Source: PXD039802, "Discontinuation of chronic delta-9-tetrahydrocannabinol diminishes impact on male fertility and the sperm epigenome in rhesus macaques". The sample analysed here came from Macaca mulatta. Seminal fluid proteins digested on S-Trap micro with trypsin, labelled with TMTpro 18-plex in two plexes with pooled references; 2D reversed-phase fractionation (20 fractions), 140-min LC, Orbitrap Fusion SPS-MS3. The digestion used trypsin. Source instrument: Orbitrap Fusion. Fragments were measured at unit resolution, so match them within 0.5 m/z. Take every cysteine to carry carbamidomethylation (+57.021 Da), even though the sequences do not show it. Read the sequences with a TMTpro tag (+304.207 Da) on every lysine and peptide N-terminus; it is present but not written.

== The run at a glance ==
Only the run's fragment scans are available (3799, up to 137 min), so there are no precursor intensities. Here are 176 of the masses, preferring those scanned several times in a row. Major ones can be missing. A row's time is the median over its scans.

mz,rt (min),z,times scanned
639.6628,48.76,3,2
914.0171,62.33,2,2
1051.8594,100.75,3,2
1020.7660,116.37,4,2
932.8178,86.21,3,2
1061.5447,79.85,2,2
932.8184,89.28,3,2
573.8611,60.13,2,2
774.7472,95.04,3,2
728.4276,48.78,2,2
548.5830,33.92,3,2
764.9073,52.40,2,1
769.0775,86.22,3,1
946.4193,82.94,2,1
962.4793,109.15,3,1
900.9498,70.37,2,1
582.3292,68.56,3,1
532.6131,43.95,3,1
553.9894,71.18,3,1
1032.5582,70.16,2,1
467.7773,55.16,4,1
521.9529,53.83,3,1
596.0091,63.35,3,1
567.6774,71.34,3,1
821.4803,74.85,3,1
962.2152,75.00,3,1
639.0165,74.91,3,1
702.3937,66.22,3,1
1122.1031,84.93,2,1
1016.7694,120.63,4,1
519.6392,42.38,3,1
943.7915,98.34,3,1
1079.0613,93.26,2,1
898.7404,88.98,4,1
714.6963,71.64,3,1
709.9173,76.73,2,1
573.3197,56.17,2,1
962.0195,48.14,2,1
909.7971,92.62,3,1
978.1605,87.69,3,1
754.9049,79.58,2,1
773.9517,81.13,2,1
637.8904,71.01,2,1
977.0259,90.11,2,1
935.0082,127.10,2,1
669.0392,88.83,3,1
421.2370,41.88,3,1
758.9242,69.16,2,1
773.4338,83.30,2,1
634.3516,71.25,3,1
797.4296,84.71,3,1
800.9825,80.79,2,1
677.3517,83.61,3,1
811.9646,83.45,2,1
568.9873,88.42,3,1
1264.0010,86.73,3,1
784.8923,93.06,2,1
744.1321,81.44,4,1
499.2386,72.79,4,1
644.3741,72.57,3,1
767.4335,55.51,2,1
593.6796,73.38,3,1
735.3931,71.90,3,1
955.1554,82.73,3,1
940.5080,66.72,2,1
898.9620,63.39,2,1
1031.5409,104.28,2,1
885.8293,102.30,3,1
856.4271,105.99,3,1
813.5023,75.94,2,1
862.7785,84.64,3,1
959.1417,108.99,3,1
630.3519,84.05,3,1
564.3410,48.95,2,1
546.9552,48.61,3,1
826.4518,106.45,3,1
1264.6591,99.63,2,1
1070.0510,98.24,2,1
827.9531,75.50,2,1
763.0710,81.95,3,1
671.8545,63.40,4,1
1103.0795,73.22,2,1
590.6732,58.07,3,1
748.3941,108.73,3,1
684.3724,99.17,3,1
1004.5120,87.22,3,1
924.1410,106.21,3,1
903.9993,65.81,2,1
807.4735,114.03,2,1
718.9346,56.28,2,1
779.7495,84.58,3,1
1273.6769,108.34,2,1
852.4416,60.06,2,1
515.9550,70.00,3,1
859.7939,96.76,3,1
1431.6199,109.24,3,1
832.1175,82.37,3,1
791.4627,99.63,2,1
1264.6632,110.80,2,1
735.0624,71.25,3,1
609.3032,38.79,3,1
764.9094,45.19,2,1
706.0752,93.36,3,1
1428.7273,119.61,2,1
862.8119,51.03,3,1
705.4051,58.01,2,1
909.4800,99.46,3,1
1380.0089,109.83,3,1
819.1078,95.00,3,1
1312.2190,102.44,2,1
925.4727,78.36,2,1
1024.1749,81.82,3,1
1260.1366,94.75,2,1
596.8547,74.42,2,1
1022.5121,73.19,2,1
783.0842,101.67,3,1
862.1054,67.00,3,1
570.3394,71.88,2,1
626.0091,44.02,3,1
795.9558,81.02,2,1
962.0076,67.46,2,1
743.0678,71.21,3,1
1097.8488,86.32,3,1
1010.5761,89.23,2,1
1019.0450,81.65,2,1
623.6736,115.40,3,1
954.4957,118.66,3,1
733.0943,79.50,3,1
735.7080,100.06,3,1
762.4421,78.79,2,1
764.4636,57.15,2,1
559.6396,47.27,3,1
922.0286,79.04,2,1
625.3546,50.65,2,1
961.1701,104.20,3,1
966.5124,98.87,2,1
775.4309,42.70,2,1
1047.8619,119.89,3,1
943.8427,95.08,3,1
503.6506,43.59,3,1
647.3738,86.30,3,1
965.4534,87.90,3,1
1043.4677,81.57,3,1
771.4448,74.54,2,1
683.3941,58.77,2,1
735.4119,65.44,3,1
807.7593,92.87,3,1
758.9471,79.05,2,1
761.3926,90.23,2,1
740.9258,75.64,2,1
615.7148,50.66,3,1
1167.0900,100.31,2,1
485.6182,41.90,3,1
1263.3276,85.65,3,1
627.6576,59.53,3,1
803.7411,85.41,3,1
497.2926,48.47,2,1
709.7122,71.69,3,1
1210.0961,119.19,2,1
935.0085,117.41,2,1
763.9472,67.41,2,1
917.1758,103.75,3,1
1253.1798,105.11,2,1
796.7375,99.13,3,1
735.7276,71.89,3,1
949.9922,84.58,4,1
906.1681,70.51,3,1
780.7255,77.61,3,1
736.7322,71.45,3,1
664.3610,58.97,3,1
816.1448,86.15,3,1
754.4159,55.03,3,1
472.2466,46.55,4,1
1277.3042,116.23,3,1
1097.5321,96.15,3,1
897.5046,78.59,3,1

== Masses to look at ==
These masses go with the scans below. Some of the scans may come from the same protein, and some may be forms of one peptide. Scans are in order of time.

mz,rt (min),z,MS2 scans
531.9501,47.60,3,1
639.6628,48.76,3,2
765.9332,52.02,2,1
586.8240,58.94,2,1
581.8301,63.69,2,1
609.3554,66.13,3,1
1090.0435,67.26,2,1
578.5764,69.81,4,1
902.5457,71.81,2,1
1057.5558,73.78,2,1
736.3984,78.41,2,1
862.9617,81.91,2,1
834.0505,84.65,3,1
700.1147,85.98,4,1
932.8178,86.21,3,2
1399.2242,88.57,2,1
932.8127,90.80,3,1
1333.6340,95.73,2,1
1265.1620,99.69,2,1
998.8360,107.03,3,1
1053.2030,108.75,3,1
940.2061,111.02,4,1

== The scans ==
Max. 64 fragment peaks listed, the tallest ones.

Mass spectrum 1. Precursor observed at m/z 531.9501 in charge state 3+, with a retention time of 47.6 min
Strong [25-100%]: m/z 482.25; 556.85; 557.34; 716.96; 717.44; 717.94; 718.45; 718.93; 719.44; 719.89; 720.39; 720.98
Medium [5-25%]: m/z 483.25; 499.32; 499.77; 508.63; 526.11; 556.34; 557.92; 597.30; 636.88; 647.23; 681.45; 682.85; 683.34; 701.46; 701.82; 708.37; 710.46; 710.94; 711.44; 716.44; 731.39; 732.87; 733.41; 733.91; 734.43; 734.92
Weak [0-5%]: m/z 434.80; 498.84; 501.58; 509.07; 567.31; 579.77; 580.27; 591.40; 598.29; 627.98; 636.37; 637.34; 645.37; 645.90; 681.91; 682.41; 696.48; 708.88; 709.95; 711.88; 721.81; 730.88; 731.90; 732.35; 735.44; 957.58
Matches:
1. MKEDCFR | 0.99
Peak assignments: 482.25 y3 | 483.25 y3 isotope | 499.32 b3²⁺ | 556.85 b4²⁺ | 597.30 y4 | 598.29 y4 isotope | 636.88 b5²⁺ | 710.46 b6²⁺

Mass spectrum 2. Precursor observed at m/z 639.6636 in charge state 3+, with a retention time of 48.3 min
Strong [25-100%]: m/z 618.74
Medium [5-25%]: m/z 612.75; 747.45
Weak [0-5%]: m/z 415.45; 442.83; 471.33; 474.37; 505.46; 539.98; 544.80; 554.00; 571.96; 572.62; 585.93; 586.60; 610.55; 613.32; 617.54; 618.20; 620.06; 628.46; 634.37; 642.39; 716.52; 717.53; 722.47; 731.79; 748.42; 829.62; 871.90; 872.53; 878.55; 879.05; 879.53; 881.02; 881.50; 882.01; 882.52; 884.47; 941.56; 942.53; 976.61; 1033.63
Matches:
1. VTPNLM[Oxidation]GHLCGNQR | 0.99
Peak assignments: 474.37 y4 | 505.46 b2 | 585.93 b8²⁺ | 634.37 y5 | 716.52 b4 | 717.53 b4 isotope | 747.45 y6 | 829.62 b5 | 941.56 y8 | 942.53 y8 isotope

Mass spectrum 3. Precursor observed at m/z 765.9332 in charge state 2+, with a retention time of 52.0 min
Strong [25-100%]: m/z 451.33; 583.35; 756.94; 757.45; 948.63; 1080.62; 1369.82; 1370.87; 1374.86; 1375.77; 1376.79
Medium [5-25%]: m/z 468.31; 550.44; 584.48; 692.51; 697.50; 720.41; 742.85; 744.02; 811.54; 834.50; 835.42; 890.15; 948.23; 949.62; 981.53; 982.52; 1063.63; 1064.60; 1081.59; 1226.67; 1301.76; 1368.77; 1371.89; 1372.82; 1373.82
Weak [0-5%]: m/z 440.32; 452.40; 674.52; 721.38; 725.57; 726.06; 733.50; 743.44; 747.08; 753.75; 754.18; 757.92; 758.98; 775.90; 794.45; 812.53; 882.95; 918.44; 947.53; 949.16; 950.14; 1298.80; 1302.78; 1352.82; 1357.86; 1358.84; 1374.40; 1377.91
Matches:
1. YDHNFVK | 0.99
Peak assignments: 440.32 a1 | 451.33 y1 | 452.40 y1 isotope | 468.31 b1 | 550.44 y2 | 583.35 b2 | 584.48 b2 isotope | 692.51 a3 | 697.50 y3 | 720.41 b3 | 721.38 b3 isotope | 756.94 prec-H2O²⁺ | 794.45 y4-NH3 | 811.54 y4 | 812.53 y4 isotope | 834.50 b4 | 835.42 b4 isotope | 948.63 y5 | 981.53 b5 | 982.52 b5 isotope | 1063.63 y6 | 1064.60 y6 isotope | 1080.62 b6 | 1081.59 b6 isotope

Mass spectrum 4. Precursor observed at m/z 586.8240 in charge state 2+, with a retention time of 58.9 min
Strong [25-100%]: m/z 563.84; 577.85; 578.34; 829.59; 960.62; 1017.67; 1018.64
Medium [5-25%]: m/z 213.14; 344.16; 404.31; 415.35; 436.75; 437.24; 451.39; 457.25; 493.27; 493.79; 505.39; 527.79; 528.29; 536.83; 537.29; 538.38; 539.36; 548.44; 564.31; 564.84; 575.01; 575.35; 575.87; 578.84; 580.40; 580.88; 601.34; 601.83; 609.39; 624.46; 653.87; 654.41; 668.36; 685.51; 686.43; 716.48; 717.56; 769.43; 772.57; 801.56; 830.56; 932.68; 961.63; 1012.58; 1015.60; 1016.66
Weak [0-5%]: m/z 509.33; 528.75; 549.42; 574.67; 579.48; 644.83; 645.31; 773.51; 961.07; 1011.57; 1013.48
Relative to scan 2, this peptide measures about 744.34 Da lighter. Recurring here: that scan's b2, b4 and b5.
Matches:
1. VTPNLMGH | 0.99
Peak assignments: 213.14 y2 | 344.16 y3 | 404.31 b1 | 457.25 y4 | 505.39 b2 | 577.85 prec-H2O²⁺ | 668.36 y6 | 716.48 b4 | 717.56 b4 isotope | 769.43 y7 | 801.56 a5 | 829.59 b5 | 830.56 b5 isotope | 932.68 a6 | 960.62 b6 | 1017.67 b7 | 1018.64 b7 isotope

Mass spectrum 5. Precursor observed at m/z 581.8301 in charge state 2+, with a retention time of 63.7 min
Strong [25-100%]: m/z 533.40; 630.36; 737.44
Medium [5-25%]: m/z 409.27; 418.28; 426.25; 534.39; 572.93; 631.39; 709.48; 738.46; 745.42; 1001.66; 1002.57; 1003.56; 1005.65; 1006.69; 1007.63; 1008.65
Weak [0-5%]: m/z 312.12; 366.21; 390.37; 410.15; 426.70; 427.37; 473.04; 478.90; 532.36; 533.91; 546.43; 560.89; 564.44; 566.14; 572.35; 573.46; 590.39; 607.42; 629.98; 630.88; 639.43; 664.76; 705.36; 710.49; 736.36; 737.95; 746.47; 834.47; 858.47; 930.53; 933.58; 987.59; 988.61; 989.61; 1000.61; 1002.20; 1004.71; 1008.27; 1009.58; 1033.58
Matches:
1. LDGFPPGR | 0.99
Peak assignments: 409.27 y4-NH3 | 410.15 y4-NH3 isotope | 418.28 b1 | 426.25 y4 | 533.40 b2 | 572.93 prec-H2O²⁺ | 590.39 b3 | 630.36 y6 | 709.48 a4 | 737.44 b4 | 745.42 y7 | 746.47 y7 isotope | 834.47 b5 | 988.61 b7

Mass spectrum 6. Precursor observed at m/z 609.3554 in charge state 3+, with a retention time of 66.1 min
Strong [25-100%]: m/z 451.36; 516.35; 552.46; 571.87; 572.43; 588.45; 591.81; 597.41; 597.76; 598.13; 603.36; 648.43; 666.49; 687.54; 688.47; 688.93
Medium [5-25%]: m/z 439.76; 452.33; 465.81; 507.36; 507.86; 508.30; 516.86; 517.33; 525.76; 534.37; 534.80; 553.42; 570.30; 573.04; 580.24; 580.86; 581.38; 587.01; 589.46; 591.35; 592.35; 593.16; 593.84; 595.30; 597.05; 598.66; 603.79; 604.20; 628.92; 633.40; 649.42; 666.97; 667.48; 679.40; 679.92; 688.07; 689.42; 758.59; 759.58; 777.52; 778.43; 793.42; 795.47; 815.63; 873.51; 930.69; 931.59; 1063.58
Matches:
1. VALVAGDTENTK | 0.99
Peak assignments: 451.36 y1 | 452.33 y1 isotope | 465.81 b7²⁺ | 507.36 b8-H2O²⁺ | 516.35 b8²⁺ | 534.80 y7²⁺ | 552.46 y2 | 553.42 y2 isotope | 570.30 y8²⁺ | 571.87 b9-H2O²⁺ | 580.86 b9²⁺ | 588.45 b3 | 589.46 b3 isotope | 603.36 prec-H2O³⁺ | 628.92 b10-H2O²⁺ | 666.49 y3 | 679.40 b11-H2O²⁺ | 687.54 b4 | 688.47 b11²⁺ | 758.59 b5 | 759.58 b5 isotope | 777.52 y4-H2O | 795.47 y4 | 815.63 b6 | 930.69 b7 | 931.59 b7 isotope

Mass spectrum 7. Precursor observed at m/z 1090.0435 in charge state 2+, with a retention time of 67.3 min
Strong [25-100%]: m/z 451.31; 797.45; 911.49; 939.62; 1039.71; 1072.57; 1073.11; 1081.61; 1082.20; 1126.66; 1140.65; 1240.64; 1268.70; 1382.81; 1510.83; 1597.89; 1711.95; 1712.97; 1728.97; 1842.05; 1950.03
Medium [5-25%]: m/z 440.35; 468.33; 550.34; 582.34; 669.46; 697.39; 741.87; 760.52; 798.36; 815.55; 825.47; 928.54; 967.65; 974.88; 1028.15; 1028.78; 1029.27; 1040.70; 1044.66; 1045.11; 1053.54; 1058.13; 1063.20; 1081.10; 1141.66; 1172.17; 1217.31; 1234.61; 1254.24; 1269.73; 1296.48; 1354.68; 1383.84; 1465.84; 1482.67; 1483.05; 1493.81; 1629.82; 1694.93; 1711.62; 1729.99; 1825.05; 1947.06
Matches:
1. YNSQNQSNNQFVLYR | 0.99
Peak assignments: 440.35 a1 | 451.31 y3 | 468.33 b1 | 550.34 y4 | 582.34 b2 | 669.46 b3 | 697.39 y5 | 797.45 b4 | 798.36 b4 isotope | 825.47 y6 | 911.49 b5 | 939.62 y7 | 1039.71 b6 | 1040.70 b6 isotope | 1053.54 y8 | 1081.10 prec-H2O²⁺ | 1126.66 b7 | 1140.65 y9 | 1141.66 y9 isotope | 1240.64 b8 | 1268.70 y10 | 1269.73 y10 isotope | 1354.68 b9 | 1382.81 y11 | 1383.84 y11 isotope | 1465.84 b10-NH3 | 1482.67 b10 | 1493.81 y12-NH3 | 1510.83 y12 | 1597.89 y13 | 1629.82 b11 | 1694.93 y14-NH3 | 1711.95 y14 | 1712.97 y14 isotope | 1728.97 b12 | 1729.99 b12 isotope | 1825.05 b13-NH3 | 1842.05 b13

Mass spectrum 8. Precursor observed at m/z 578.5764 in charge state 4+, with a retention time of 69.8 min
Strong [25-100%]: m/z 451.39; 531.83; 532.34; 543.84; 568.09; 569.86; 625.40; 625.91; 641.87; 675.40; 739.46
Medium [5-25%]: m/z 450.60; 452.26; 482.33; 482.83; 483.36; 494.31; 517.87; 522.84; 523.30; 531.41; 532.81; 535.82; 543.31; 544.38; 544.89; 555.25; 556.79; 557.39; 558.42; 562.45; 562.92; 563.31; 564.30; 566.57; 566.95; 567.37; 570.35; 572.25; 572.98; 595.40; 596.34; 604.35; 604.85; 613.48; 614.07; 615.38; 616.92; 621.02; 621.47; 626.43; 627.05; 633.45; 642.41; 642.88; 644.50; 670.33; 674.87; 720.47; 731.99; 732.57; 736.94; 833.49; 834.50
Matches:
1. VGTASENVYVNTAHLK | 0.99
Peak assignments: 451.39 y1 | 452.26 y1 isotope | 531.83 b8²⁺ | 543.84 y7²⁺ | 562.45 b3 | 613.48 b9²⁺ | 625.40 y8²⁺ | 633.45 b4 | 674.87 y9²⁺ | 720.47 b5 | 731.99 y10²⁺

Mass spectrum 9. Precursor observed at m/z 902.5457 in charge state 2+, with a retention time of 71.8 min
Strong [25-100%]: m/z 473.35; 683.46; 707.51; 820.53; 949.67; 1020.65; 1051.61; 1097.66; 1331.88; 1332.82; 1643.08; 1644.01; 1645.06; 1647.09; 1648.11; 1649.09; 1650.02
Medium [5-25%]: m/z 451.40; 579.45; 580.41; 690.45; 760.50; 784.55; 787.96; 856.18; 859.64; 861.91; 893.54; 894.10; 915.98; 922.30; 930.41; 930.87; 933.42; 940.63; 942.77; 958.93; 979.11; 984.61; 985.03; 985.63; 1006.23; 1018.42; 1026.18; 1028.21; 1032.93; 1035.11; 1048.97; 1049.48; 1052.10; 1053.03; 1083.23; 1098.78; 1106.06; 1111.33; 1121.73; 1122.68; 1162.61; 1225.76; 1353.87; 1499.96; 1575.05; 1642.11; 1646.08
Matches:
1. PAPLTAEIQQK | 0.99
Peak assignments: 451.40 y1 | 473.35 b2 | 579.45 y2 | 683.46 b4 | 690.45 y3-NH3 | 707.51 y3 | 784.55 b5 | 820.53 y4 | 893.54 prec-H2O²⁺ | 949.67 y5 | 984.61 b7 | 1020.65 y6 | 1097.66 b8 | 1098.78 b8 isotope | 1121.73 y7 | 1122.68 y7 isotope | 1225.76 b9 | 1331.88 y9 | 1332.82 y9 isotope | 1353.87 b10

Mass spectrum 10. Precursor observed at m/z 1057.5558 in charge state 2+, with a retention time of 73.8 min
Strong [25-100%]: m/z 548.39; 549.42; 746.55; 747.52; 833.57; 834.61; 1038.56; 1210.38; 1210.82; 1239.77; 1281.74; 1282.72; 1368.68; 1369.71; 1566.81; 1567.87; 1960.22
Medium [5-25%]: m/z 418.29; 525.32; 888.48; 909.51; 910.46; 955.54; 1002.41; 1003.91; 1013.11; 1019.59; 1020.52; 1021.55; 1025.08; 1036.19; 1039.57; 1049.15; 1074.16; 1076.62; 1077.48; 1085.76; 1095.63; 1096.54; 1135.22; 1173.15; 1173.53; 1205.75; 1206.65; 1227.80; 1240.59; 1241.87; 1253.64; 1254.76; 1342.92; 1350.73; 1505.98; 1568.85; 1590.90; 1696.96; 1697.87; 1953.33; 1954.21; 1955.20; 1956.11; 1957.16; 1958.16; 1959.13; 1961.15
Matches:
1. ITCTEEGWSPTPK | 0.99
Peak assignments: 418.29 b1 | 548.39 y2 | 549.42 y2 isotope | 746.55 y4 | 747.52 y4 isotope | 833.57 y5 | 834.61 y5 isotope | 909.51 b5 | 910.46 b5 isotope | 1019.59 y6 | 1038.56 b6 | 1076.62 y7 | 1077.48 b7-H2O | 1095.63 b7 | 1096.54 b7 isotope | 1205.75 y8 | 1206.65 y8 isotope | 1253.64 a8 | 1281.74 b8 | 1282.72 b8 isotope | 1350.73 b9-H2O | 1368.68 b9 | 1369.71 b9 isotope | 1566.81 b11 | 1567.87 b11 isotope | 1696.96 y12

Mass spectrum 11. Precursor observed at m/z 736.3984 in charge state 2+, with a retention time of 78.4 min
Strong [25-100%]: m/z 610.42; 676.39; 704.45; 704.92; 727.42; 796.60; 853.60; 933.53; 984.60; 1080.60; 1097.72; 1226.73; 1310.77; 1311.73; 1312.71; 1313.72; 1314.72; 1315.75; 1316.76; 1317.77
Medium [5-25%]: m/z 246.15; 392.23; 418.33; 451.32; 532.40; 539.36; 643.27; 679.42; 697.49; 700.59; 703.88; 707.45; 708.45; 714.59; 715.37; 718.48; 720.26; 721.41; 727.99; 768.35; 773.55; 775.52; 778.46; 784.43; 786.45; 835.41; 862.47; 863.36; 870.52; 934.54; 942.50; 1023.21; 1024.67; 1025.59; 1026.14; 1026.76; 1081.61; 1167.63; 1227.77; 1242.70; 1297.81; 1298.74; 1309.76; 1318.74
Matches:
1. SFASVGMLEAR | 0.99
Peak assignments: 246.15 y2 | 392.23 b1 | 539.36 b2 | 610.42 b3 | 676.39 y6 | 679.42 b4-H2O | 697.49 b4 | 727.42 prec-H2O²⁺ | 775.52 y7 | 778.46 b5-H2O | 796.60 b5 | 853.60 b6 | 862.47 y8 | 863.36 y8 isotope | 933.53 y9 | 934.54 y9 isotope | 984.60 b7 | 1080.60 y10 | 1081.61 y10 isotope | 1097.72 b8 | 1226.73 b9 | 1227.77 b9 isotope | 1297.81 b10 | 1298.74 b10 isotope

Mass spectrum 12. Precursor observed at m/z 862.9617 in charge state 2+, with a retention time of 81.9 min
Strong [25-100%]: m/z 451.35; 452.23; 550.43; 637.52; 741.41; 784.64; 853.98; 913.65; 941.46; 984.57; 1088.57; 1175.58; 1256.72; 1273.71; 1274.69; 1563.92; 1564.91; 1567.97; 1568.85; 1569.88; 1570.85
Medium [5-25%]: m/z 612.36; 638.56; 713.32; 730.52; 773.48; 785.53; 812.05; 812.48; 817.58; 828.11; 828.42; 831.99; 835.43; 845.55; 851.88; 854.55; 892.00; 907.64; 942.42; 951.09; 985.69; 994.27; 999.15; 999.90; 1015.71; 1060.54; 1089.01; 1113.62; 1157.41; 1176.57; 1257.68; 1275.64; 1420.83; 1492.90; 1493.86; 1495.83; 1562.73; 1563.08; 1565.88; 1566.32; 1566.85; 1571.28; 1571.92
Matches:
1. FCEAEFSVK | 0.99
Peak assignments: 451.35 y1 | 550.43 y2 | 612.36 b2 | 637.52 y3 | 638.56 y3 isotope | 713.32 a3 | 741.41 b3 | 784.64 y4 | 785.53 y4 isotope | 812.48 b4 | 853.98 prec-H2O²⁺ | 913.65 y5 | 941.46 b5 | 942.42 b5 isotope | 984.57 y6 | 985.69 y6 isotope | 1060.54 a6 | 1088.57 b6 | 1113.62 y7 | 1175.58 b7 | 1176.57 b7 isotope | 1256.72 y8-NH3 or b8-H2O | 1273.71 y8 | 1274.69 b8 | 1275.64 b8 isotope

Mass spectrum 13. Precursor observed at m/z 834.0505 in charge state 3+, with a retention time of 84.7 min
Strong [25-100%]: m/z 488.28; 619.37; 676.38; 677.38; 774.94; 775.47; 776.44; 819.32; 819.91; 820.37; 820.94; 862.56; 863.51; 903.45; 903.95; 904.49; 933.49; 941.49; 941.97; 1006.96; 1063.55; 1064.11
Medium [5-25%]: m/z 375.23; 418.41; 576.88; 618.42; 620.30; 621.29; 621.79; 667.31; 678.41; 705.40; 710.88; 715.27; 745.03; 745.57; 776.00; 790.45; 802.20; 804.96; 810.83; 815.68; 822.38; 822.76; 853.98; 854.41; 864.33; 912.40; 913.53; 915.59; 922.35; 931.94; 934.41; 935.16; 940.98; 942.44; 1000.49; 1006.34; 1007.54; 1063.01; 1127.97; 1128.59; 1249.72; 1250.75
Matches:
1. NQASCGSCYSFASVGMLEAR isolated at M+1 | 0.90
Peak assignments: 375.23 y3 | 488.28 y4 | 618.42 b3 | 619.37 y5 | 620.30 y5 isotope | 676.38 y6 | 677.38 y6 isotope | 705.40 b4 | 774.94 b11-H2O²⁺ | 775.47 y7 | 819.32 b12²⁺ | 853.98 b13-H2O²⁺ | 862.56 y8 | 863.51 y8 isotope | 903.45 b14-H2O²⁺ | 904.49 b6-H2O | 912.40 b14²⁺ | 931.94 b15-H2O²⁺ | 933.49 y9 | 934.41 y9 isotope | 940.98 b15²⁺ | 1063.01 b17²⁺

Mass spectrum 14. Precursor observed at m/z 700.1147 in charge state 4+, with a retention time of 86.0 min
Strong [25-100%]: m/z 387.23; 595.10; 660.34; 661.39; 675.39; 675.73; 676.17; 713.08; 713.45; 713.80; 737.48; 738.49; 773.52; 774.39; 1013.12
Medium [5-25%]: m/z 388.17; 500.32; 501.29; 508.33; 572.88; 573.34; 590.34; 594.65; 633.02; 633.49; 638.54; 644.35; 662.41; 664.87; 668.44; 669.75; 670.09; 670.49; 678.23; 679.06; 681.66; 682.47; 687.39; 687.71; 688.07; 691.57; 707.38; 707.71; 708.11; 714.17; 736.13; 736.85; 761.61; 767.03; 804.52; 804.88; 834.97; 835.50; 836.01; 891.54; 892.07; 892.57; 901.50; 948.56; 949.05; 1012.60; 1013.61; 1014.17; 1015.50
Matches:
1. LDGFPPGRPSPENLNQICLPDR isolated at M+1 | 0.85
Peak assignments: 387.23 y3 | 388.17 y3 isotope | 500.32 y4 | 501.29 y4 isotope | 508.33 y8²⁺ | 572.88 b8²⁺ | 590.34 b3 | 660.34 y5 | 661.39 y5 isotope | 664.87 b10²⁺ | 713.45 b11²⁺ | 737.48 b4 | 738.49 b4 isotope | 773.52 y6 | 834.97 b13²⁺ | 891.54 b14²⁺ | 901.50 y7 | 948.56 b15²⁺ | 1012.60 b16²⁺ | 1015.50 y8

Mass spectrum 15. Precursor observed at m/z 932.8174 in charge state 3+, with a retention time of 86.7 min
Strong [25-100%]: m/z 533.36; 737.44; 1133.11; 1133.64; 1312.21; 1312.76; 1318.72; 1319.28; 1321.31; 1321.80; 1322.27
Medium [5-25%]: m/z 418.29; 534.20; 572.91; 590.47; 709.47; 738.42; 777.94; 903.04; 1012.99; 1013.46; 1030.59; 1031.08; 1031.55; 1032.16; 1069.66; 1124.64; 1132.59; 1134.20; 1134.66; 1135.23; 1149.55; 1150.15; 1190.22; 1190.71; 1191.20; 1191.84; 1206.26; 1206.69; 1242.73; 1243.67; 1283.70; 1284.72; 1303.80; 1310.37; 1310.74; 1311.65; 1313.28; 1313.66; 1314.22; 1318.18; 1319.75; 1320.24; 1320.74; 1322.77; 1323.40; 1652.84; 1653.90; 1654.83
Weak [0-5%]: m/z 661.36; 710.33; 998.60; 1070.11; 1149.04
Against scan 5, this peptide measures about 1633.78 Da heavier. Shared peaks include that scan's b1, b2, b3 and b4.
Matches:
1. LDGFPPGRPSPENLNQICLPDR | 0.90
Peak assignments: 418.29 b1 | 533.36 b2 | 534.20 b2 isotope | 572.91 b8²⁺ | 590.47 b3 | 709.47 a4 | 737.44 b4 | 738.42 b4 isotope | 777.94 b12²⁺ | 998.60 y8-NH3 | 1012.99 b16²⁺ | 1030.59 y18²⁺ | 1132.59 y20²⁺ | 1149.55 b18²⁺ | 1190.22 y21²⁺ | 1242.73 y10 | 1310.74 b10-H2O | 1652.84 y14

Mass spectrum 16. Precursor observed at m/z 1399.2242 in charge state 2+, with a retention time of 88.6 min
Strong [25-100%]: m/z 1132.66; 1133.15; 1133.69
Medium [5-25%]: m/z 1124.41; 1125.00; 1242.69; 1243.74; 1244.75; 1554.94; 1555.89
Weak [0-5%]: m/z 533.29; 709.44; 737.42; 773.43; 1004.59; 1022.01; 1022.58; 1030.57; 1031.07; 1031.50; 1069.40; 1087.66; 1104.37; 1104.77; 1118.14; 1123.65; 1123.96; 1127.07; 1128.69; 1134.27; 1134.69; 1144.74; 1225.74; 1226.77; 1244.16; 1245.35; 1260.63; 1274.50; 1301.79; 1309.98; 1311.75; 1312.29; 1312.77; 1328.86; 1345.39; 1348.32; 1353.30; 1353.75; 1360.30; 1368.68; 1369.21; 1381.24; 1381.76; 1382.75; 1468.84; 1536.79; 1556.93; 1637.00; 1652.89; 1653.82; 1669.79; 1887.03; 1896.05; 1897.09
Matches:
1. LDGFPPGRPSPENLNQICLPDR isolated at M+1 | 0.95
Peak assignments: 533.29 b2 | 737.42 b4 | 773.43 y6 | 1030.57 y18²⁺ | 1123.65 y20-H2O²⁺ | 1124.41 y20-NH3²⁺ | 1128.69 y9 | 1132.66 y20²⁺ | 1144.74 b8 | 1225.74 y10-NH3 | 1226.77 y10-NH3 isotope | 1242.69 y10 | 1243.74 y10 isotope | 1311.75 b10-NH3 | 1353.75 y11-H2O | 1468.84 y12 | 1554.94 b12 | 1652.89 y14 | 1653.82 y14 isotope | 1896.05 b15 | 1897.09 b15 isotope

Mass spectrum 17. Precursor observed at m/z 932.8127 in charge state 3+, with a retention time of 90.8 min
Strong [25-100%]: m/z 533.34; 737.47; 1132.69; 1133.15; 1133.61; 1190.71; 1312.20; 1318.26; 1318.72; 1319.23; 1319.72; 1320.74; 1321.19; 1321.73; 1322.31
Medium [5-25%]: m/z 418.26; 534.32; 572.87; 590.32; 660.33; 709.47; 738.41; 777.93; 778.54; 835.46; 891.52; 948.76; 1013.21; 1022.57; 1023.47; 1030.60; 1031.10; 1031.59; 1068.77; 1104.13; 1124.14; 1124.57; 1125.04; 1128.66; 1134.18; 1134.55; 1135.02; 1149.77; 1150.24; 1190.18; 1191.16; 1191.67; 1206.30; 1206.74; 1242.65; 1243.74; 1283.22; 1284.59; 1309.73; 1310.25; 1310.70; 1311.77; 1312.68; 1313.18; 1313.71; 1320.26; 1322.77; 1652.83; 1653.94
Same precursor as scan 15, but 4 min later. Shared peaks include scan 15's b4, b8²⁺, b12²⁺, y10, y14, y18²⁺, y20²⁺ and y21²⁺.
Matches:
1. LDGFPPGRPSPENLNQICLPDR | 0.90
Peak assignments: 418.26 b1 | 533.34 b2 | 534.32 b2 isotope | 572.87 b8²⁺ | 590.32 b3 | 660.33 y5 | 709.47 a4 | 737.47 b4 | 738.41 b4 isotope | 777.93 b12²⁺ | 891.52 b14²⁺ | 948.76 b15²⁺ | 1030.60 y18²⁺ | 1104.13 y19²⁺ | 1128.66 y9 | 1132.69 y20²⁺ | 1190.18 y21²⁺ | 1242.65 y10 | 1243.74 y10 isotope | 1310.70 b10-H2O | 1311.77 b21²⁺ or b10-NH3 | 1652.83 y14 | 1653.94 y14 isotope

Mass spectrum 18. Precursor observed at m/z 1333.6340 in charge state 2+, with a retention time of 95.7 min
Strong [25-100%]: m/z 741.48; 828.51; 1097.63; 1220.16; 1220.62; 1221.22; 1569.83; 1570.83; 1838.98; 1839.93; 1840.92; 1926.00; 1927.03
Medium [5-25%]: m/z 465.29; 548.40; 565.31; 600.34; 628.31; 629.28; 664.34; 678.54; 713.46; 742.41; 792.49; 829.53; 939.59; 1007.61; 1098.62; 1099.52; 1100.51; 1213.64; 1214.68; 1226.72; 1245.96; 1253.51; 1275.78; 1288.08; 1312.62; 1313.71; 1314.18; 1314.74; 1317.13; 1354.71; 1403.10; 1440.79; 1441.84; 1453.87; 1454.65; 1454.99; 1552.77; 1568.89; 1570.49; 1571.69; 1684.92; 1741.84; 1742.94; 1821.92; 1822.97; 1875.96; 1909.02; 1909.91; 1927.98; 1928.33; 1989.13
Matches:
1. CYLSPGDEQVNCFNINYLR | 0.99
Peak assignments: 465.29 b1 | 548.40 y4-NH3 | 565.31 y4 | 600.34 a2 | 628.31 b2 | 629.28 b2 isotope | 678.54 y5 | 713.46 a3 | 741.48 b3 | 742.41 b3 isotope | 792.49 y6 | 828.51 b4 | 829.53 b4 isotope | 939.59 y7 | 1097.63 b7 | 1098.62 b7 isotope | 1213.64 y9 | 1214.68 y9 isotope | 1226.72 b8 | 1312.62 y10 | 1354.71 b9 | 1440.79 y11 | 1453.87 b10 | 1552.77 y12-NH3 | 1569.83 y12 | 1684.92 y13 | 1741.84 y14 | 1742.94 y14 isotope | 1821.92 y15-NH3 | 1822.97 y15-NH3 isotope | 1838.98 y15 | 1839.93 y15 isotope | 1909.02 y16-NH3 | 1909.91 y16-NH3 isotope | 1926.00 y16 | 1927.03 y16 isotope | 1989.13 b14

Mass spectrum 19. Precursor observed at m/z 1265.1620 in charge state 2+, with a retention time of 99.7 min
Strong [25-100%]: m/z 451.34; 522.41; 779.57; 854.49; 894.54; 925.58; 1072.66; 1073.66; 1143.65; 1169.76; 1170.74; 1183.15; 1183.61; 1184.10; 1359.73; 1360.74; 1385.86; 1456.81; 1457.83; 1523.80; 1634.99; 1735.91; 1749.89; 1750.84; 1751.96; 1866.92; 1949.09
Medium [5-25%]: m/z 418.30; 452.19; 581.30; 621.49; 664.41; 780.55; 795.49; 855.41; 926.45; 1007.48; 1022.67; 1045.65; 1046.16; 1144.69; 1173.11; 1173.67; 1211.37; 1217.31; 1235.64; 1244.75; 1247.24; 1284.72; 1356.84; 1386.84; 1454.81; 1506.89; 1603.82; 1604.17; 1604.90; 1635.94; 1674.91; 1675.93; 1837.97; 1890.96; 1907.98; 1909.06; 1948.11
Matches: no reliable match

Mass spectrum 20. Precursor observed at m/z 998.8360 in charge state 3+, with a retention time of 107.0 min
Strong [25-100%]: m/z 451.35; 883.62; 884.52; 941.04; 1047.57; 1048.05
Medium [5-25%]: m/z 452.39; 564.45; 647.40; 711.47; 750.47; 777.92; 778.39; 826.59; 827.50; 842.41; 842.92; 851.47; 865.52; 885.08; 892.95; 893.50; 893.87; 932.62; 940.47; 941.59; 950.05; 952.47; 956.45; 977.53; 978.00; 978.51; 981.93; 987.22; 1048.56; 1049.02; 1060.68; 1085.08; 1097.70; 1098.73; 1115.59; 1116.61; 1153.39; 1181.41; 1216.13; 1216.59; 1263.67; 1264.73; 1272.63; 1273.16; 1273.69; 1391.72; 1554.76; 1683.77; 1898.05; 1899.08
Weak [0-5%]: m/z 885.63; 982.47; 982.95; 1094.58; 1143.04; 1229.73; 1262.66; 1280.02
Matches:
1. SWTATTYM[Oxidation]EYETLTLGDM[Oxidation]IK | 0.99
Peak assignments: 451.35 y1 | 452.39 y1 isotope | 564.45 y2 | 711.47 y3 | 750.47 b4 | 777.92 b10²⁺ | 826.59 y4 | 827.50 y4 isotope | 842.41 b11²⁺ | 851.47 b5 | 865.52 y5-H2O | 883.62 y5 | 884.52 y5 isotope | 892.95 b12²⁺ | 940.47 y13²⁺ or b13-H2O²⁺ | 952.47 b6 | 1047.57 b15-H2O²⁺ | 1085.08 b16²⁺ | 1097.70 y7 | 1098.73 y7 isotope | 1115.59 b7 | 1116.61 b7 isotope | 1216.13 b18²⁺ | 1262.66 b8 | 1263.67 b19-H2O²⁺ | 1272.63 b19²⁺ | 1391.72 b9 | 1554.76 b10 | 1683.77 b11 | 1898.05 b13 | 1899.08 b13 isotope

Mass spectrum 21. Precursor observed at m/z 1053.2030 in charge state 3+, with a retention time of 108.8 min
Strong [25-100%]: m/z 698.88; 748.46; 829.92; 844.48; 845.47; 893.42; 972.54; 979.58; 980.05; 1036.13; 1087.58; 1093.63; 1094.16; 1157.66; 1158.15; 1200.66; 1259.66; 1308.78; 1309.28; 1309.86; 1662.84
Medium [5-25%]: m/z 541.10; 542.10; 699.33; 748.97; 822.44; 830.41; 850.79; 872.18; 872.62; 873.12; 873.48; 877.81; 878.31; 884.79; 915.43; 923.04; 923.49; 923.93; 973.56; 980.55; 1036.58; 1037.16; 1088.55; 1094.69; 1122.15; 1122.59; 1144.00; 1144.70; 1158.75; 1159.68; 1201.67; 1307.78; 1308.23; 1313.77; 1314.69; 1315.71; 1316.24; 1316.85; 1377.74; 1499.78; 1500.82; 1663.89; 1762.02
Matches:
1. CEVEAPGLVHVYWLLDGAPVQDTER | 0.99
Peak assignments: 698.88 b10²⁺ | 748.46 b11²⁺ | 822.44 b4 | 829.92 b12²⁺ | 844.48 y7 | 845.47 y7 isotope | 872.62 y15-H2O²⁺ | 893.42 b5 | 915.43 y8 | 923.04 b13²⁺ | 972.54 y9 | 973.56 y9 isotope | 979.58 b14²⁺ | 1036.13 b15²⁺ | 1087.58 y10 | 1088.55 y10 isotope | 1093.63 b16²⁺ | 1122.15 b17²⁺ | 1157.66 b18²⁺ | 1200.66 y11 | 1201.67 y11 isotope | 1259.66 b9 | 1313.77 y12 | 1499.78 y13 | 1500.82 y13 isotope | 1662.84 y14 | 1663.89 y14 isotope | 1762.02 y15

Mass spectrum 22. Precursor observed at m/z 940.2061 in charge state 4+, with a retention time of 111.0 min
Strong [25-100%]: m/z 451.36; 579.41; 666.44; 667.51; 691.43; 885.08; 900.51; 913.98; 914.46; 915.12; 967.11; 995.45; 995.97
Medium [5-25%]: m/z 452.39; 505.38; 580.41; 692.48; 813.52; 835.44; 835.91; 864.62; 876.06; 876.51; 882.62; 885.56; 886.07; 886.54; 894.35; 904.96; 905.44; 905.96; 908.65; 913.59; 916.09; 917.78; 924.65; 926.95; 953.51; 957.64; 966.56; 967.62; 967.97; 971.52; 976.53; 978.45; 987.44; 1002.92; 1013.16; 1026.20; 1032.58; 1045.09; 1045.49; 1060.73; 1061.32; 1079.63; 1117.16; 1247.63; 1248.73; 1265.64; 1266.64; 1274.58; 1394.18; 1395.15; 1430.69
Matches:
1. SLWN[Deamidated]GDTGECTDNAYVDTQLQIASFSQK | 0.90
Peak assignments: 451.36 y1 | 452.39 y1 isotope | 505.38 b2 | 579.41 y2 | 580.41 y2 isotope | 666.44 y3 | 667.51 y3 isotope | 691.43 b3 | 692.48 b3 isotope | 813.52 y4 | 835.44 a5 or y12²⁺ | 885.08 y13²⁺ | 900.51 y5 | 904.96 b14-H2O²⁺ | 913.98 b14²⁺ | 966.56 y14²⁺ | 971.52 y6 | 978.45 b6 | 995.45 b15²⁺ | 1045.09 b16²⁺ | 1079.63 b7 | 1265.64 b9 | 1266.64 b9 isotope | 1394.18 b22²⁺

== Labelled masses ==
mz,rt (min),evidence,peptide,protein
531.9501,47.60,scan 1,MKEDCFR,CTSC
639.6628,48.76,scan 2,VTPNLM[Oxidation]GHLCGNQR,ECM1
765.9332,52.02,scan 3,YDHNFVK,CTSC
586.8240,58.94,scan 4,VTPNLMGH,ECM1
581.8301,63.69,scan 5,LDGFPPGR,ECM1
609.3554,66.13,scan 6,VALVAGDTENTK,ECM1
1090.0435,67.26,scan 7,YNSQNQSNNQFVLYR,KNG1
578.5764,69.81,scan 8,VGTASENVYVNTAHLK,CTSC
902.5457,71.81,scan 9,PAPLTAEIQQK,CTSC
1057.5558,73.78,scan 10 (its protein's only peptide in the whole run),ITCTEEGWSPTPK,CFHR2 (rests on one peptide)
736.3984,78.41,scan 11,SFASVGMLEAR,CTSC
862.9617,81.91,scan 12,FCEAEFSVK,ECM1
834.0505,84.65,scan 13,NQASCGSCYSFASVGMLEAR isolated at M+1,CTSC
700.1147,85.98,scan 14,LDGFPPGRPSPENLNQICLPDR isolated at M+1,ECM1
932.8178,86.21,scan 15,LDGFPPGRPSPENLNQICLPDR,ECM1
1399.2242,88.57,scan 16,LDGFPPGRPSPENLNQICLPDR isolated at M+1,ECM1
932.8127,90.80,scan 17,LDGFPPGRPSPENLNQICLPDR,ECM1
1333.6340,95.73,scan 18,CYLSPGDEQVNCFNINYLR,ECM1
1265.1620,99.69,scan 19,no label,-
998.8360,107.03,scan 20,SWTATTYM[Oxidation]EYETLTLGDM[Oxidation]IK,CTSC
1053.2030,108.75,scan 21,CEVEAPGLVHVYWLLDGAPVQDTER,PTK7
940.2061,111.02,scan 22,SLWN[Deamidated]GDTGECTDNAYVDTQLQIASFSQK,KNG1

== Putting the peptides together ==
- Scans 1, 3, 8, 9, 11, 13 and 20: 7 peptides of Dipeptidyl peptidase 1 (CTSC, F7H3F1). These scans cover residues 142-157, 170-176, 184-203, 217-227, 251-270 and 333-339 of its 463 residues.
- Scans 2, 4, 5, 6, 12, 14, 15, 16, 17 and 18: 7 peptides of Extracellular matrix protein 1 (ECM1, A0A5K1UPK1). These scans cover residues 191-212, 271-279, 444-457, 514-532 and 534-545 of its 567 residues.
- Scans 7 and 22: 2 peptides of Cystatin kininogen-type domain-containing protein (KNG1, G7MK69). These scans cover residues 44-58 and 220-247 of its 644 residues.